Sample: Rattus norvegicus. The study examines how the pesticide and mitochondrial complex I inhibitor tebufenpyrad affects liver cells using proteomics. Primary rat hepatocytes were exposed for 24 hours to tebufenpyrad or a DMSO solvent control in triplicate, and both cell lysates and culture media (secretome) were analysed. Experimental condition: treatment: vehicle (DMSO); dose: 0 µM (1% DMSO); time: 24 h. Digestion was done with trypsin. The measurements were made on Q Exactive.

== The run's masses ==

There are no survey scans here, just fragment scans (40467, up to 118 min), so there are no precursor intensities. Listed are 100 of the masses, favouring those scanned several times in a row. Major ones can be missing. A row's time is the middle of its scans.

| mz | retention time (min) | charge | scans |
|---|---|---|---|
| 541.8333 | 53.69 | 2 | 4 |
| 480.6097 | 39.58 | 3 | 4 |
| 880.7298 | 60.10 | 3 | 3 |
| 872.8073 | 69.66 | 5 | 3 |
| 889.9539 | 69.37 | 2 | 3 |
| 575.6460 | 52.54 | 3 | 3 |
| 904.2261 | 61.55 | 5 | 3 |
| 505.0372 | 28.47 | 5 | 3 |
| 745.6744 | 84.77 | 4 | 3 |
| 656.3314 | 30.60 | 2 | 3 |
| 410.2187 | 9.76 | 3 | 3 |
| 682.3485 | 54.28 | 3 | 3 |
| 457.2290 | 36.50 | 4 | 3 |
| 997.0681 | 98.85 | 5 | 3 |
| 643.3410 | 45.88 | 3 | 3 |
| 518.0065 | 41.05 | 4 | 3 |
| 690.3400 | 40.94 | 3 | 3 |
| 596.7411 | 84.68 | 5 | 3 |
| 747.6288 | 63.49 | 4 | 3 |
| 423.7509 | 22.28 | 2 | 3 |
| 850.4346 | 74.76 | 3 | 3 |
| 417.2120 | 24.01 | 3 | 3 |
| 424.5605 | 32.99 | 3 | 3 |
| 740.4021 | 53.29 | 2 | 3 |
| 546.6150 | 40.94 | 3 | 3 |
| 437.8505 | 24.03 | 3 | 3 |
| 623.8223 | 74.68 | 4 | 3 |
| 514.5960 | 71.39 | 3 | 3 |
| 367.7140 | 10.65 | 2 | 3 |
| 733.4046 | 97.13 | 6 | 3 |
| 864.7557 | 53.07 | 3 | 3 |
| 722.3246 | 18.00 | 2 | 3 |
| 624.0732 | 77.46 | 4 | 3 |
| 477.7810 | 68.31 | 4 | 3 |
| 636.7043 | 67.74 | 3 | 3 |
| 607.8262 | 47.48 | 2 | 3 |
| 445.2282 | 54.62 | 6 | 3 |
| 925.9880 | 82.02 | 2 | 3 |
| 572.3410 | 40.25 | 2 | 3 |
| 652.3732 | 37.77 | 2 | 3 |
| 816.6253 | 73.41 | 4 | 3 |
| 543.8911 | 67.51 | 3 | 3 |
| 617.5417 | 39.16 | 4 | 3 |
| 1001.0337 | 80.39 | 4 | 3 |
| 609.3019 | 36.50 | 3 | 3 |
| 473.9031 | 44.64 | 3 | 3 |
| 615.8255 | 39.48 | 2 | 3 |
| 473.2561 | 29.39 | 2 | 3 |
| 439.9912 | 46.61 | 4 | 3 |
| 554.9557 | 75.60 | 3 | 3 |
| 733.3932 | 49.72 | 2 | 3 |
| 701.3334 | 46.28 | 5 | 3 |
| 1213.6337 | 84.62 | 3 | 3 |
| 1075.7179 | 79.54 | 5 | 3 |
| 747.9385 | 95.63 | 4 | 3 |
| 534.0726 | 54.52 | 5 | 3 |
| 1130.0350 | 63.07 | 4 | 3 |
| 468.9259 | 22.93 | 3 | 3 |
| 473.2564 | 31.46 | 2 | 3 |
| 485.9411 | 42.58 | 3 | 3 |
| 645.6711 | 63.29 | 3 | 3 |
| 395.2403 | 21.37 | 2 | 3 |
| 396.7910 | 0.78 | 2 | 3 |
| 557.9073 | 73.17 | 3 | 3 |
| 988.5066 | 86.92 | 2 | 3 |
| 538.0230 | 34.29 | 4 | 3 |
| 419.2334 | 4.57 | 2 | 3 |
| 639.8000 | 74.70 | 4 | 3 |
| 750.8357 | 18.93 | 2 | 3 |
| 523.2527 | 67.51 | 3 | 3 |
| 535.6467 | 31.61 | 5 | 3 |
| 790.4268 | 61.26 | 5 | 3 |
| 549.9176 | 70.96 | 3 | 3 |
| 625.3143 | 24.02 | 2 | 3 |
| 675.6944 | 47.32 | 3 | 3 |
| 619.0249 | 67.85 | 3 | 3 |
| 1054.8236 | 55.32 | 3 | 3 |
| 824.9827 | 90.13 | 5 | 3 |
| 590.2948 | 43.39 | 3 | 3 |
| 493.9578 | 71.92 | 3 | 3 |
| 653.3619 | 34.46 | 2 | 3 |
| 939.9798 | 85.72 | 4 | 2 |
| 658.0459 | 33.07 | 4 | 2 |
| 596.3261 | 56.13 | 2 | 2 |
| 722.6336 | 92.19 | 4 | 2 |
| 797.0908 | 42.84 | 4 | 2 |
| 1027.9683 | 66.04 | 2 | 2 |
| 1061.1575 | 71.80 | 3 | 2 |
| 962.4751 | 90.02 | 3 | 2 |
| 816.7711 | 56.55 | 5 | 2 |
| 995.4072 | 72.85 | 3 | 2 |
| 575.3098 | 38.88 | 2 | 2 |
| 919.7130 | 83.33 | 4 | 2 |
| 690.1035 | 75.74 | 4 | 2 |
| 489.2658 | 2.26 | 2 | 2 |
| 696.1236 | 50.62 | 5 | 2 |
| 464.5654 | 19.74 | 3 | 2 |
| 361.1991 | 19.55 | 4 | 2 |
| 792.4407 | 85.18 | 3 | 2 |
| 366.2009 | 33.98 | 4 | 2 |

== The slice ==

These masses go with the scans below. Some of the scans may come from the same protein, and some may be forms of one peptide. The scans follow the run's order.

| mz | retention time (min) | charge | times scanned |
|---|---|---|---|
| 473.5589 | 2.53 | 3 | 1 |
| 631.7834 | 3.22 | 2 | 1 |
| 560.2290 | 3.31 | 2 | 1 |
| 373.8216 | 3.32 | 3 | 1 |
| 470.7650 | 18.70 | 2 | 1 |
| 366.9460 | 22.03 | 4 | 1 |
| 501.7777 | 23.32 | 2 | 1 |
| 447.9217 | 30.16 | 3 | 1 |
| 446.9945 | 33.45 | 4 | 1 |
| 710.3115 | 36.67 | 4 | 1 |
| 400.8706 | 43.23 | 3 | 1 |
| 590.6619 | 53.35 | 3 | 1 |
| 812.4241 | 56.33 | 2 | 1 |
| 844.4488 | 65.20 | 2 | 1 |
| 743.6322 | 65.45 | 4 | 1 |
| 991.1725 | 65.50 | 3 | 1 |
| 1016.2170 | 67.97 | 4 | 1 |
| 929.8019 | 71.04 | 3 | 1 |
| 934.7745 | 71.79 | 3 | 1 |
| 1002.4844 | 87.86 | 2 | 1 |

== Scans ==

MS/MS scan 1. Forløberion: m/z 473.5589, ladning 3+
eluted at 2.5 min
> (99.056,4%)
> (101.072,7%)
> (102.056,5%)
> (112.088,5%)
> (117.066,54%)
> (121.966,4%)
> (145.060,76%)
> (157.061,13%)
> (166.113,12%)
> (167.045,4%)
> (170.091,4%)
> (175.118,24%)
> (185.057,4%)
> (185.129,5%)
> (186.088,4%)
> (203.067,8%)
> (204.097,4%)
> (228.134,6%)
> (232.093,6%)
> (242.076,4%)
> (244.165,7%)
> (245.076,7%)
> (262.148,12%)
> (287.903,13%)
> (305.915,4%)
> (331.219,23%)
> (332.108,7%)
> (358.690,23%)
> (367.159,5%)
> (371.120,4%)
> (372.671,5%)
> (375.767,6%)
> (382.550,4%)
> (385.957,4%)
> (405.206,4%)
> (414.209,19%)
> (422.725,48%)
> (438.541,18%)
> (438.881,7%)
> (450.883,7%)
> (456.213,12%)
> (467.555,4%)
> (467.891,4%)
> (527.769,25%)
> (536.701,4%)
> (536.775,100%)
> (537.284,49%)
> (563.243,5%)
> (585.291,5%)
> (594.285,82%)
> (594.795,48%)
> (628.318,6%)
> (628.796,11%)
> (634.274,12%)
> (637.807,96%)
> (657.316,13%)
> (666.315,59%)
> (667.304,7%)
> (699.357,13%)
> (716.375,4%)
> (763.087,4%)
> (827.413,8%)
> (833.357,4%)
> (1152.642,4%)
Leading candidate: SGSDEVQAGQERR (confidence 99%)
Source protein: Complement C3 (C3, P01026)
Annotated peaks: 101.072 -> imm. Q, 102.056 -> imm. E, 112.088 -> imm. R-17, 117.066 -> a2, 145.060 -> b2, 166.113 -> y2(2+), 175.118 -> y1, 185.057 -> int(SD-18), 186.088 -> int(GQ), 203.067 -> int(SD), 204.097 -> a3, 228.134 -> int(VQ), 232.093 -> b3, 245.076 -> int(DE), 331.219 -> y2, 332.108 -> int(SDE), 358.690 -> y6(2+), 414.209 -> y7-17(2+), 422.725 -> y7(2+), 467.555 -> precursor-18(3+), 467.891 -> precursor-17(3+), 527.769 -> y9-18(2+), 536.775 -> y9(2+), 585.291 -> y10-18(2+), 594.285 -> y10(2+), 628.318 -> y5-17, 628.796 -> y11-18(2+), 637.807 -> y11(2+), 657.316 -> y12-18(2+), 666.315 -> y12(2+), 699.357 -> y6-17, 716.375 -> y6, 827.413 -> y7-17

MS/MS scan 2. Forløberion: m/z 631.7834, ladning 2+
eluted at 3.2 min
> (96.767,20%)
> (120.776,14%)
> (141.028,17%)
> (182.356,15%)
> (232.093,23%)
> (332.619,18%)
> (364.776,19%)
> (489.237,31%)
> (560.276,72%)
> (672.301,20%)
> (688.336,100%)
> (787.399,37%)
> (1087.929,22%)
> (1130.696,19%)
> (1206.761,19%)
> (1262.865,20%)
Leading candidate: SGSDEVQAGQER (confidence 90%)
Source protein: Complement C3 (C3, P01026)
Annotated peaks: 232.093 -> b3, 489.237 -> y4, 560.276 -> y5, 688.336 -> y6, 787.399 -> y7

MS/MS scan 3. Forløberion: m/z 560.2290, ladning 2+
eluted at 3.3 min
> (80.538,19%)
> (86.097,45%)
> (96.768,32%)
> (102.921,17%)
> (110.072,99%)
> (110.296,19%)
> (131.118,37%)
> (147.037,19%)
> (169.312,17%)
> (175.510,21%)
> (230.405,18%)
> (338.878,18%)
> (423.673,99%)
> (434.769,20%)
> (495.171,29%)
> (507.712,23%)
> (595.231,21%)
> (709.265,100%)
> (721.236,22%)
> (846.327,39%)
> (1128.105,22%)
Leading candidate: LC(+57.02)HNEMC(+57.02)R (confidence 90%)
Source protein: Complement C3 (C3, P01026)
Annotated peaks: 86.097 -> imm. L/I, 110.072 -> imm. H, 423.673 -> y6(2+), 495.171 -> y7-17(2+), 595.231 -> y4, 709.265 -> y5, 846.327 -> y6

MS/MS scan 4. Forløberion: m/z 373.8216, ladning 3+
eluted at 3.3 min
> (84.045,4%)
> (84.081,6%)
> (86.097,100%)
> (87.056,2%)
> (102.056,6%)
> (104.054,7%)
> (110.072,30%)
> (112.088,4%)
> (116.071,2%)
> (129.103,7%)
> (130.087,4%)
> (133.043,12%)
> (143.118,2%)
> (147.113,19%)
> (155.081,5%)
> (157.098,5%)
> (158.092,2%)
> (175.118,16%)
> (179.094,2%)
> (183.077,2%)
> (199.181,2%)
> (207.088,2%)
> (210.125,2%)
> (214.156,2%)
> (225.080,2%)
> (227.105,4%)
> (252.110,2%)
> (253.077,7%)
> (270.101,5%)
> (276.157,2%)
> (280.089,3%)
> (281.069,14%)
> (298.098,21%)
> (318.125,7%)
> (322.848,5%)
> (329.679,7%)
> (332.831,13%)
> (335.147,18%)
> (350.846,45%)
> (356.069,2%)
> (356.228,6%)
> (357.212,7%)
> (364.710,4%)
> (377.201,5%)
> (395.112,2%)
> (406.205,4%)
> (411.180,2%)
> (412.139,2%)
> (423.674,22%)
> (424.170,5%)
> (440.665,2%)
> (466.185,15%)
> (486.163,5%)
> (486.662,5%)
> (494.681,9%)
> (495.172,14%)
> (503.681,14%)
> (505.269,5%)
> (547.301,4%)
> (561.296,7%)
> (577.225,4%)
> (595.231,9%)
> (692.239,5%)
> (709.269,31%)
Same neutral mass as scan 3, at another charge and at about the same time. Shared peaks include that scan's y4, y5 and y6(2+).
Leading candidate: LC(+57.02)HNEMC(+57.02)R (confidence 99%)
Source protein: Complement C3 (C3, P01026)
Annotated peaks: 86.097 -> imm. L/I, 87.056 -> imm. N, 102.056 -> imm. E, 104.054 -> imm. M, 110.072 -> imm. H, 112.088 -> imm. R-17, 133.043 -> imm. C(cam), 158.092 -> y1-17, 175.118 -> y1, 225.080 -> y3-17(2+), 270.101 -> int(C(+57.02)H-28), 298.098 -> int(C(+57.02)H), 318.125 -> y2-17, 335.147 -> y2, 411.180 -> b3, 412.139 -> int(C(+57.02)HN), 423.674 -> y6(2+), 466.185 -> y3, 494.681 -> y7-18(2+), 495.172 -> y7-17(2+), 503.681 -> y7(2+), 577.225 -> y4-18, 595.231 -> y4, 692.239 -> y5-17, 709.269 -> y5

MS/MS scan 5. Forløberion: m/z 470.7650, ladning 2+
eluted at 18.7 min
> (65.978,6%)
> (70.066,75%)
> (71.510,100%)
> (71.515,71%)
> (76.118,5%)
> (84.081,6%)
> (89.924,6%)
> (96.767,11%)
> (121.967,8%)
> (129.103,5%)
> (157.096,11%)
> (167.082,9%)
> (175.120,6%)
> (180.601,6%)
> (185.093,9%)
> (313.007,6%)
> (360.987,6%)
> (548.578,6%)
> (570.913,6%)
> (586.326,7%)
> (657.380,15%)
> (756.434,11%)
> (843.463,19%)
Leading candidate: PSVALNSPR (confidence 99%)
Source protein: Sterol carrier protein 2 (Scp2, P11915)
Annotated peaks: 70.066 -> imm. P, 157.096 -> a2, 167.082 -> b2-18, 175.120 -> y1, 185.093 -> b2, 586.326 -> y5, 657.380 -> y6, 756.434 -> y7, 843.463 -> y8

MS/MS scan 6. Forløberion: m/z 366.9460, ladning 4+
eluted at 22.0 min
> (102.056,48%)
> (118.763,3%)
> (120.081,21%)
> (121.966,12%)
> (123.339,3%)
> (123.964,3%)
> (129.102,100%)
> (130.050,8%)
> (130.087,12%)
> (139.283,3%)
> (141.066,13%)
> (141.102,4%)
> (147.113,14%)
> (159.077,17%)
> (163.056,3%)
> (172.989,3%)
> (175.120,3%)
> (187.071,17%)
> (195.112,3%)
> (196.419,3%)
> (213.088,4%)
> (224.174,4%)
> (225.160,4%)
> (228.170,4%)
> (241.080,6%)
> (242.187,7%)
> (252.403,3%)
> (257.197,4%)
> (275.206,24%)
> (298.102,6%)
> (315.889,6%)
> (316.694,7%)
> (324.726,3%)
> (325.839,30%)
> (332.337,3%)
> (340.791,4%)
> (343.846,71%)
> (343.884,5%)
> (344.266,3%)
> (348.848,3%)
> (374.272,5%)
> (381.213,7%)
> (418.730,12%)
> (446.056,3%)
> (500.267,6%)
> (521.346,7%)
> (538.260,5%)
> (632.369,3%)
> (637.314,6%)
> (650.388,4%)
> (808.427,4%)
Leading candidate: KLEEEGEEFVKK (confidence 99%)
Source protein: Sterol carrier protein 2 (Scp2, P11915)
Annotated peaks: 102.056 -> imm. E, 120.081 -> imm. F, 129.102 -> y1-18, 130.087 -> y1-17, 147.113 -> y1, 224.174 -> b2-18, 225.160 -> b2-17, 242.187 -> b2, 257.197 -> y2-18, 275.206 -> y2, 316.694 -> y5-18(2+), 374.272 -> y3, 381.213 -> y6-18(2+), 418.730 -> y7(2+), 500.267 -> b4, 521.346 -> y4, 632.369 -> y5-18, 650.388 -> y5

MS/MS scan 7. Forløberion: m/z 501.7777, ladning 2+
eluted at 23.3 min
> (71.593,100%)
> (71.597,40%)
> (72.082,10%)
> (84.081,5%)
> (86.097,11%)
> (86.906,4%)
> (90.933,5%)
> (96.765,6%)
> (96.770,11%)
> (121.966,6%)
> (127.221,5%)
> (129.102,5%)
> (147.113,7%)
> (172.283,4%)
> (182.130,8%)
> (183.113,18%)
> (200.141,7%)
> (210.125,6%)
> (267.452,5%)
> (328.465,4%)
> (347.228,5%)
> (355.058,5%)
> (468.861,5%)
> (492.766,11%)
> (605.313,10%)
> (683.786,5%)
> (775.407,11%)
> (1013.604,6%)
Leading candidate: QVAVEELSK (confidence 98%)
Source protein: Ribosyldihydronicotinamide dehydrogenase [quinone] (Nqo2, Q6AY80)
Annotated peaks: 72.082 -> imm. V, 84.081 -> imm. K-17, 86.097 -> imm. L/I, 129.102 -> y1-18, 147.113 -> y1, 200.141 -> a2, 210.125 -> b2-18, 347.228 -> y3, 492.766 -> precursor-18(2+), 605.313 -> y5, 775.407 -> y7

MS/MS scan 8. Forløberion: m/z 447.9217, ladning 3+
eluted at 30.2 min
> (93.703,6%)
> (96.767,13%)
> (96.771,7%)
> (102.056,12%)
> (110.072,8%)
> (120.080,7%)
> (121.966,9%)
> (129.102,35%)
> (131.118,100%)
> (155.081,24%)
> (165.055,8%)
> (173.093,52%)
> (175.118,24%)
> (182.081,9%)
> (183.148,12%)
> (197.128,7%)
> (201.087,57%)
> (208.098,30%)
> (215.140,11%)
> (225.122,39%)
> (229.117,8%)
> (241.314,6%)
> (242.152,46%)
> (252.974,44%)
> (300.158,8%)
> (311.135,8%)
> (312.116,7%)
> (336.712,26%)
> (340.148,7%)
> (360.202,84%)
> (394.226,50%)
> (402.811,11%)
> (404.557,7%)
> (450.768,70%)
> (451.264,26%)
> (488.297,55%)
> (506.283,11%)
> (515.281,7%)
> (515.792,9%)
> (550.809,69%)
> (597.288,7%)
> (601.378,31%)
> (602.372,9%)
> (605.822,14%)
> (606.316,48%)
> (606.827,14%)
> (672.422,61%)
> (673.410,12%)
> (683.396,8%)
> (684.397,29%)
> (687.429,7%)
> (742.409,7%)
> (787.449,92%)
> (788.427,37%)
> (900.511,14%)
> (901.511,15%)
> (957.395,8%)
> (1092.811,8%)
Leading candidate: LQAEIDALKGQR (confidence 99%)
Source protein: Keratin, type II cytoskeletal 8 (Krt8, Q10758) (or a close relative)
Annotated peaks: 102.056 -> imm. E, 173.093 -> int(AE-28), 175.118 -> y1, 201.087 -> int(AE), 225.122 -> b2-17, 229.117 -> int(ID), 242.152 -> b2, 300.158 -> int(IDA), 336.712 -> y6(2+), 360.202 -> y3, 394.226 -> y7(2+), 450.768 -> y8(2+), 488.297 -> y4, 506.283 -> y9-18(2+), 515.281 -> y9(2+), 550.809 -> y10(2+), 601.378 -> y5, 605.822 -> y11-18(2+), 606.316 -> y11-17(2+), 672.422 -> y6, 787.449 -> y7, 900.511 -> y8, 901.511 -> y8 13C

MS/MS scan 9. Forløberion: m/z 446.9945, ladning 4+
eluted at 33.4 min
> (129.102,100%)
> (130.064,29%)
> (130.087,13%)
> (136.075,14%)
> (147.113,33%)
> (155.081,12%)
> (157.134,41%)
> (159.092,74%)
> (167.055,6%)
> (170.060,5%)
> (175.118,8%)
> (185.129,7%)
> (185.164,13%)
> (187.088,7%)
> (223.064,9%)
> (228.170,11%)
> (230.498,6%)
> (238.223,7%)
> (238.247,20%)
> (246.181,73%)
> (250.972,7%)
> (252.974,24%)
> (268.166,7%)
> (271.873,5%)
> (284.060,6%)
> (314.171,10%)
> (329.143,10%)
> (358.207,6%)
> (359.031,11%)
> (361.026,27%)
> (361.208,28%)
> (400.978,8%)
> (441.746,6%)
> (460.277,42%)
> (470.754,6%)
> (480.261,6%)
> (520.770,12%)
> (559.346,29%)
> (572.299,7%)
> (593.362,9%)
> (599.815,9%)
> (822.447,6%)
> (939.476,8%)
Leading candidate: VKDGPGGKEATWVVDVK (confidence 99%)
Source protein: Sterol carrier protein 2 (Scp2, P11915)
Annotated peaks: 129.102 -> y1-18, 130.087 -> y1-17, 147.113 -> y1, 155.081 -> int(GP), 159.092 -> imm. W, 228.170 -> b2, 246.181 -> y2, 314.171 -> int(VVD), 361.208 -> y3, 460.277 -> y4, 520.770 -> b11(2+), 559.346 -> y5

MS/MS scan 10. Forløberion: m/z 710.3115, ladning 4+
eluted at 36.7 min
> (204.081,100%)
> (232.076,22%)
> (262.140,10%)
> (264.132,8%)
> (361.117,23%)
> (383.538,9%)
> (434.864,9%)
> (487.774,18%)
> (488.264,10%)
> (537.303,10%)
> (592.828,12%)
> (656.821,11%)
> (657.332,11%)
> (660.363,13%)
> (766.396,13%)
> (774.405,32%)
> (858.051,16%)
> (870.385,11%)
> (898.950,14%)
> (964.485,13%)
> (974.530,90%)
Leading candidate: C(+57.02)AEENC(+57.02)FMHQSQDQVSLNERLDK (confidence 90%)
Source protein: Complement C3 (C3, P01026)
Annotated peaks: 204.081 -> a2, 232.076 -> b2, 262.140 -> y2, 361.117 -> b3, 487.774 -> y8(2+), 537.303 -> y9(2+), 592.828 -> y10-17(2+), 660.363 -> y5, 766.396 -> y13(2+), 774.405 -> y6, 898.950 -> y15(2+), 964.485 -> y16(2+), 974.530 -> y8

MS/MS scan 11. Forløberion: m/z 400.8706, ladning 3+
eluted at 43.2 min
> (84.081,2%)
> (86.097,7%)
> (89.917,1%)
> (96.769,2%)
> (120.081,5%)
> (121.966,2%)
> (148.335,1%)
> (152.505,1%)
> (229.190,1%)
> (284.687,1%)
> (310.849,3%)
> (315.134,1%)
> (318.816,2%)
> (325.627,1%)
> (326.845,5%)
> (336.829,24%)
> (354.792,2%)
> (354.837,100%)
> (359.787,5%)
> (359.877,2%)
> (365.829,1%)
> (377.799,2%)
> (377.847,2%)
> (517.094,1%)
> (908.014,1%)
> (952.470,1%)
Leading candidate: EANAQGLTSGPR (confidence 60%)
Source protein: Formylglycine-generating enzyme (Sumf1, A6IBK9), if the peptide is right
Annotated peaks: 86.097 -> imm. L/I, 315.134 -> b3

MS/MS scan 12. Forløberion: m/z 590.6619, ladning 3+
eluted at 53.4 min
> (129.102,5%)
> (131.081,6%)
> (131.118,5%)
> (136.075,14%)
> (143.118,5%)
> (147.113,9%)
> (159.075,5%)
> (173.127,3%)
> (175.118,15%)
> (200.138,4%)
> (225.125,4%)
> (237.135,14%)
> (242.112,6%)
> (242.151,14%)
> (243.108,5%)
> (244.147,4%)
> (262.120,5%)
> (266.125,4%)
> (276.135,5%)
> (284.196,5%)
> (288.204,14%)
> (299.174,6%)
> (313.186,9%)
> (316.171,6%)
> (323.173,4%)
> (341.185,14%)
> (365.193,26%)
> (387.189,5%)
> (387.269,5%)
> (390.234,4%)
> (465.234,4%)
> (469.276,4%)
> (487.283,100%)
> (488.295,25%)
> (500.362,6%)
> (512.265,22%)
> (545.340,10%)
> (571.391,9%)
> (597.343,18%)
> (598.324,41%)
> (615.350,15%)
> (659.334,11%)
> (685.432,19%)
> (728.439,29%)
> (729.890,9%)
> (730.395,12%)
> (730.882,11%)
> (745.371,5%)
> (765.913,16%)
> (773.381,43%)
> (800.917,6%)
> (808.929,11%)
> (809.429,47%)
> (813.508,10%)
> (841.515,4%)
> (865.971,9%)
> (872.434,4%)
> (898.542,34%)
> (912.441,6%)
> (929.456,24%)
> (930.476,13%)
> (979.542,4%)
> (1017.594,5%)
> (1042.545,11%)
Leading candidate: VHQFFNVGLIQPGSVK (confidence 99%)
Source protein: Complement C3 (C3, P01026)
Annotated peaks: 129.102 -> y1-18, 147.113 -> y1, 237.135 -> b2, 242.112 -> int(PGS), 242.151 -> int(IQ), 244.147 -> y5(2+), 262.120 -> int(FN), 266.125 -> int(HQ), 276.135 -> int(QF), 284.196 -> int(GLI), 299.174 -> y6-18(2+), 365.193 -> b3, 387.189 -> b6(2+), 390.234 -> y4, 465.234 -> b8(2+), 469.276 -> y5-18, 487.283 -> y5, 512.265 -> b4, 597.343 -> y6-18, 598.324 -> y6-17, 615.350 -> y6, 659.334 -> b5, 728.439 -> y7, 773.381 -> b6, 841.515 -> y8, 872.434 -> b7, 898.542 -> y9, 912.441 -> b8-17, 929.456 -> b8, 1042.545 -> b9

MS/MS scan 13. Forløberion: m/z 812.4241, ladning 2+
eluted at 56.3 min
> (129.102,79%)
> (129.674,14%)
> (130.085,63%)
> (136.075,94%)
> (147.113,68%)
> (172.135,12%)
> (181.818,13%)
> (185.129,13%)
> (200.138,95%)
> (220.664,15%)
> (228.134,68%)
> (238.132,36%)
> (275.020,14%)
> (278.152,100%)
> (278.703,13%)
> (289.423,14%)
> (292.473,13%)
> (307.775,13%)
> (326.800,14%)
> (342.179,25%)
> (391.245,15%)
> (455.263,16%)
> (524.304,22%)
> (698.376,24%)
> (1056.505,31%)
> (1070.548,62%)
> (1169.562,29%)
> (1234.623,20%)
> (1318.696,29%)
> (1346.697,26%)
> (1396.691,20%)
Leading candidate: NINLLTMQGDYTLK (confidence 90%)
Source protein: Fibrinogen-like protein 1 (Fgl1, Q5M8C6)
Annotated peaks: 129.102 -> y1-18, 130.085 -> y1-17, 136.075 -> imm. Y, 147.113 -> y1, 200.138 -> a2, 228.134 -> b2, 342.179 -> b3, 455.263 -> b4, 524.304 -> y4, 1056.505 -> y9, 1396.691 -> y12

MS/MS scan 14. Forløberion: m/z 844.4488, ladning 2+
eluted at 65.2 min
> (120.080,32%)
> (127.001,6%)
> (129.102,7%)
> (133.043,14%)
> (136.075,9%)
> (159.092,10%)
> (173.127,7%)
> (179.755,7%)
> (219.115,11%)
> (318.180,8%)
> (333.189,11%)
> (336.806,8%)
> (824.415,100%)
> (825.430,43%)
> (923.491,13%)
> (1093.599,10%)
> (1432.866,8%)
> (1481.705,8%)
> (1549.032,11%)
Leading candidate: FALDFGLVPAPPEGTR selected as M+1 (confidence 90%)
Source protein: trans-L-3-hydroxyproline dehydratase (L3hypdh, A6HC29)
Annotated peaks: 120.080 -> imm. F, 219.115 -> b2, 318.180 -> int(FGL), 333.189 -> y3, 824.415 -> y8, 923.491 -> y9, 1093.599 -> y11

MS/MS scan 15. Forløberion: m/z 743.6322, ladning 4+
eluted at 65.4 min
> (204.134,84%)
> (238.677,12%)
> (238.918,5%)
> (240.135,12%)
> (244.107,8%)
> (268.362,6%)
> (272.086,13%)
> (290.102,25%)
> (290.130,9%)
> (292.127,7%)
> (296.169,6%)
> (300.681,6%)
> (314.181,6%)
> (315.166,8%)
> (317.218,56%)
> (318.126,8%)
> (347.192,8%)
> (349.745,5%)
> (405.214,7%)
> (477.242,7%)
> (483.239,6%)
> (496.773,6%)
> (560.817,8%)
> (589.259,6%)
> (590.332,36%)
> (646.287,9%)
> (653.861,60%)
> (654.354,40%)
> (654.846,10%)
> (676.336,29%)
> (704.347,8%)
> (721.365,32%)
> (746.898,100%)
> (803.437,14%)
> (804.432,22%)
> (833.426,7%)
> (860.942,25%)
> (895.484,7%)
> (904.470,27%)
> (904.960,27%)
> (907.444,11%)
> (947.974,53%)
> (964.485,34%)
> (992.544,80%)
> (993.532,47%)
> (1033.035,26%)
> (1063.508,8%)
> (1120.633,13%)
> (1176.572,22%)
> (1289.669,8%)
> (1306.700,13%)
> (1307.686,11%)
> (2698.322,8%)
Leading candidate: GKQYLMWGLSSDLWGEKPNTSYIIGK (confidence 99%)
Source protein: Complement C3 (C3, P01026)
Annotated peaks: 204.134 -> y2, 244.107 -> int(WG), 290.130 -> int(MW-28), 292.127 -> int(QY), 296.169 -> b3-18, 314.181 -> b3, 315.166 -> int(GEK), 317.218 -> y3, 318.126 -> int(MW), 405.214 -> int(QYL), 477.242 -> b4, 496.773 -> y9(2+), 560.817 -> y10(2+), 590.332 -> b5, 653.861 -> y12(2+), 704.347 -> b6-17, 721.365 -> b6, 746.898 -> y13(2+), 803.437 -> y14(2+), 860.942 -> y15(2+), 895.484 -> y8, 904.470 -> y16(2+), 907.444 -> b7, 947.974 -> y17(2+), 964.485 -> b8, 992.544 -> y9, 1033.035 -> y19(2+), 1120.633 -> y10, 1289.669 -> y12-17, 1306.700 -> y12

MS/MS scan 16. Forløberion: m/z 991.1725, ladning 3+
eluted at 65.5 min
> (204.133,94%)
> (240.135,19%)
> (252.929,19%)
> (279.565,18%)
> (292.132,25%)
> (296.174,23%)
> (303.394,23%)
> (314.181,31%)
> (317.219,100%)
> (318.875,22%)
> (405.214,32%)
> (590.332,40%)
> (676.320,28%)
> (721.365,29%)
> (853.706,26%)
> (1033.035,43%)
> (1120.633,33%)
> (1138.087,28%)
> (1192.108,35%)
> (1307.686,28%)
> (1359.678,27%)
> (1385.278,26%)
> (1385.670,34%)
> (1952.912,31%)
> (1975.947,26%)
The same neutral mass as scan 15, at another charge and at about the same time. Recurring here: that scan's b3, b5, b6, y2, y3, y10 and y19(2+).
Leading candidate: GKQYLMWGLSSDLWGEKPNTSYIIGK (confidence 90%)
Source protein: Complement C3 (C3, P01026)
Annotated peaks: 204.133 -> y2, 296.174 -> b3-18, 314.181 -> b3, 317.219 -> y3, 405.214 -> int(QYL), 590.332 -> b5, 721.365 -> b6, 1033.035 -> y19(2+), 1120.633 -> y10

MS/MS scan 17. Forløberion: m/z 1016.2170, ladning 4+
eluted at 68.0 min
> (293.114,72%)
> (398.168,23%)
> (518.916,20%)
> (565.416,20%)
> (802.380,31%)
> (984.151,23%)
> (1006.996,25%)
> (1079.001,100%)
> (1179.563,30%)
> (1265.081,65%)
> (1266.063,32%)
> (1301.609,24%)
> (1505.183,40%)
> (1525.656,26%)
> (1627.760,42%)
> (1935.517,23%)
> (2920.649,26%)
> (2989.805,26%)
Leading candidate: SFYELNIGEYSGTAGDSLSGTFHPEVQWWASHQTMK selected as M+1 (confidence 55%)
Source protein: Fibrinogen-like protein 1 (Fgl1, Q5M8C6), if the peptide is right
Annotated peaks: 293.114 -> int(YE), 398.168 -> b3, 802.380 -> y7, 1079.001 -> y18(2+), 1265.081 -> y22(2+), 1266.063 -> b24(2+), 1627.760 -> y13

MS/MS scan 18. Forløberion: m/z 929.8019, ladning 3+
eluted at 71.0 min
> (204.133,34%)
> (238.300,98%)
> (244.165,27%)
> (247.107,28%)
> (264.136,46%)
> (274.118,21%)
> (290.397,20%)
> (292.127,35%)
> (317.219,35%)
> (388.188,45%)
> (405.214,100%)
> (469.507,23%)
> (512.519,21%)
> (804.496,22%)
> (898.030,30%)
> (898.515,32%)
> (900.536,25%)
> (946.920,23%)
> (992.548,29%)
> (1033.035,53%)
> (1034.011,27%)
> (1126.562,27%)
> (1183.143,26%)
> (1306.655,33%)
Leading candidate: QYLMWGLSSDLWGEKPNTSYIIGK selected as M+1 (confidence 90%)
Source protein: Complement C3 (C3, P01026)
Annotated peaks: 204.133 -> y2, 264.136 -> a2, 274.118 -> b2-18, 292.127 -> b2, 317.219 -> y3, 388.188 -> b3-17, 405.214 -> b3, 992.548 -> y9, 1033.035 -> y19(2+)

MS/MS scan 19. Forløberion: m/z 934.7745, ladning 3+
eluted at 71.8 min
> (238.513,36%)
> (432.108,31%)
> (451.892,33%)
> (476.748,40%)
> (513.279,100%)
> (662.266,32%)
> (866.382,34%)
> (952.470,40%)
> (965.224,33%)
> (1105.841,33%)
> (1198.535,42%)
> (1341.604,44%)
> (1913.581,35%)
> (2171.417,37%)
Leading candidate: RGEAVPEAAAMDYVAGYALC(+57.02)LDMTAR selected as M+1 (confidence 60%)
Source protein: Oxaloacetate tautomerase FAHD1, mitochondrial (Fahd1, Q6AYQ8), if the peptide is right
Annotated peaks: 476.748 -> b10(2+), 513.279 -> b5, 866.382 -> y7, 952.470 -> b10, 1198.535 -> b12, 1341.604 -> y12

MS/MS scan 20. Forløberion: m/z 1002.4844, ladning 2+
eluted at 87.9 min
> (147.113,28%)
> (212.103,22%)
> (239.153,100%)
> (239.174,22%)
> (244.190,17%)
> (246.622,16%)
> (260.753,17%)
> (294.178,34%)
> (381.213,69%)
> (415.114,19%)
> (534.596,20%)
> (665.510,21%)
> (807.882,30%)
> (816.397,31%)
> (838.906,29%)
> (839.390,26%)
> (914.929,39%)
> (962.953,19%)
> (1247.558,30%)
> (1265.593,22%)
Leading candidate: not identified

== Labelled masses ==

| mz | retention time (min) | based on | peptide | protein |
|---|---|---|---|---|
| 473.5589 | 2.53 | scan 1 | SGSDEVQAGQERR | C3 |
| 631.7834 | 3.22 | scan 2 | SGSDEVQAGQER | C3 |
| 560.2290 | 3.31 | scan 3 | LC(+57.02)HNEMC(+57.02)R | C3 |
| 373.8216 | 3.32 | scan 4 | LC(+57.02)HNEMC(+57.02)R | C3 |
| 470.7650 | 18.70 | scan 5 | PSVALNSPR | Scp2 |
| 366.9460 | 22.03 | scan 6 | KLEEEGEEFVKK | Scp2 |
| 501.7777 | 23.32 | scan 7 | QVAVEELSK | Nqo2 |
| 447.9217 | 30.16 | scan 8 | LQAEIDALKGQR | Krt8 (or a close relative) |
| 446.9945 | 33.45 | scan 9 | VKDGPGGKEATWVVDVK | Scp2 |
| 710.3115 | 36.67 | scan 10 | C(+57.02)AEENC(+57.02)FMHQSQDQVSLNERLDK | C3 |
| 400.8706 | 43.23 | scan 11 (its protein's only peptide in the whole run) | EANAQGLTSGPR (uncertain) | Sumf1, if the peptide is right (rests on one peptide) |
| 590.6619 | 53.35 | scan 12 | VHQFFNVGLIQPGSVK | C3 |
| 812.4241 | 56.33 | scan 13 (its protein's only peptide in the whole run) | NINLLTMQGDYTLK | Fgl1 (rests on one peptide) |
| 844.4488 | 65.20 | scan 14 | FALDFGLVPAPPEGTR selected as M+1 | L3hypdh |
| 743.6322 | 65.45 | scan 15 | GKQYLMWGLSSDLWGEKPNTSYIIGK | C3 |
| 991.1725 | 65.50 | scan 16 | GKQYLMWGLSSDLWGEKPNTSYIIGK | C3 |
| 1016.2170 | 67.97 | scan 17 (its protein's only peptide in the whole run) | SFYELNIGEYSGTAGDSLSGTFHPEVQWWASHQTMK selected as M+1 (uncertain) | Fgl1, if the peptide is right (rests on one peptide) |
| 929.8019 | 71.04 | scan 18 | QYLMWGLSSDLWGEKPNTSYIIGK selected as M+1 | C3 |
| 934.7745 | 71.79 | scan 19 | RGEAVPEAAAMDYVAGYALC(+57.02)LDMTAR selected as M+1 (uncertain) | Fahd1, if the peptide is right |
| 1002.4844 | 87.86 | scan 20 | unknown | - |

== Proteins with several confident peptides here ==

- Scans 1, 2, 3, 4, 10, 12, 15, 16 and 18: 7 peptides of Complement C3 (C3, P01026). These scans cover residues 1463-1478, 1505-1535, 1571-1583 and 1599-1624 of its 1663 residues.
- Scans 5, 6 and 9: 3 peptides of Sterol carrier protein 2 (Scp2, P11915). These scans cover residues 2-10, 443-454 and 463-479 of its 547 residues.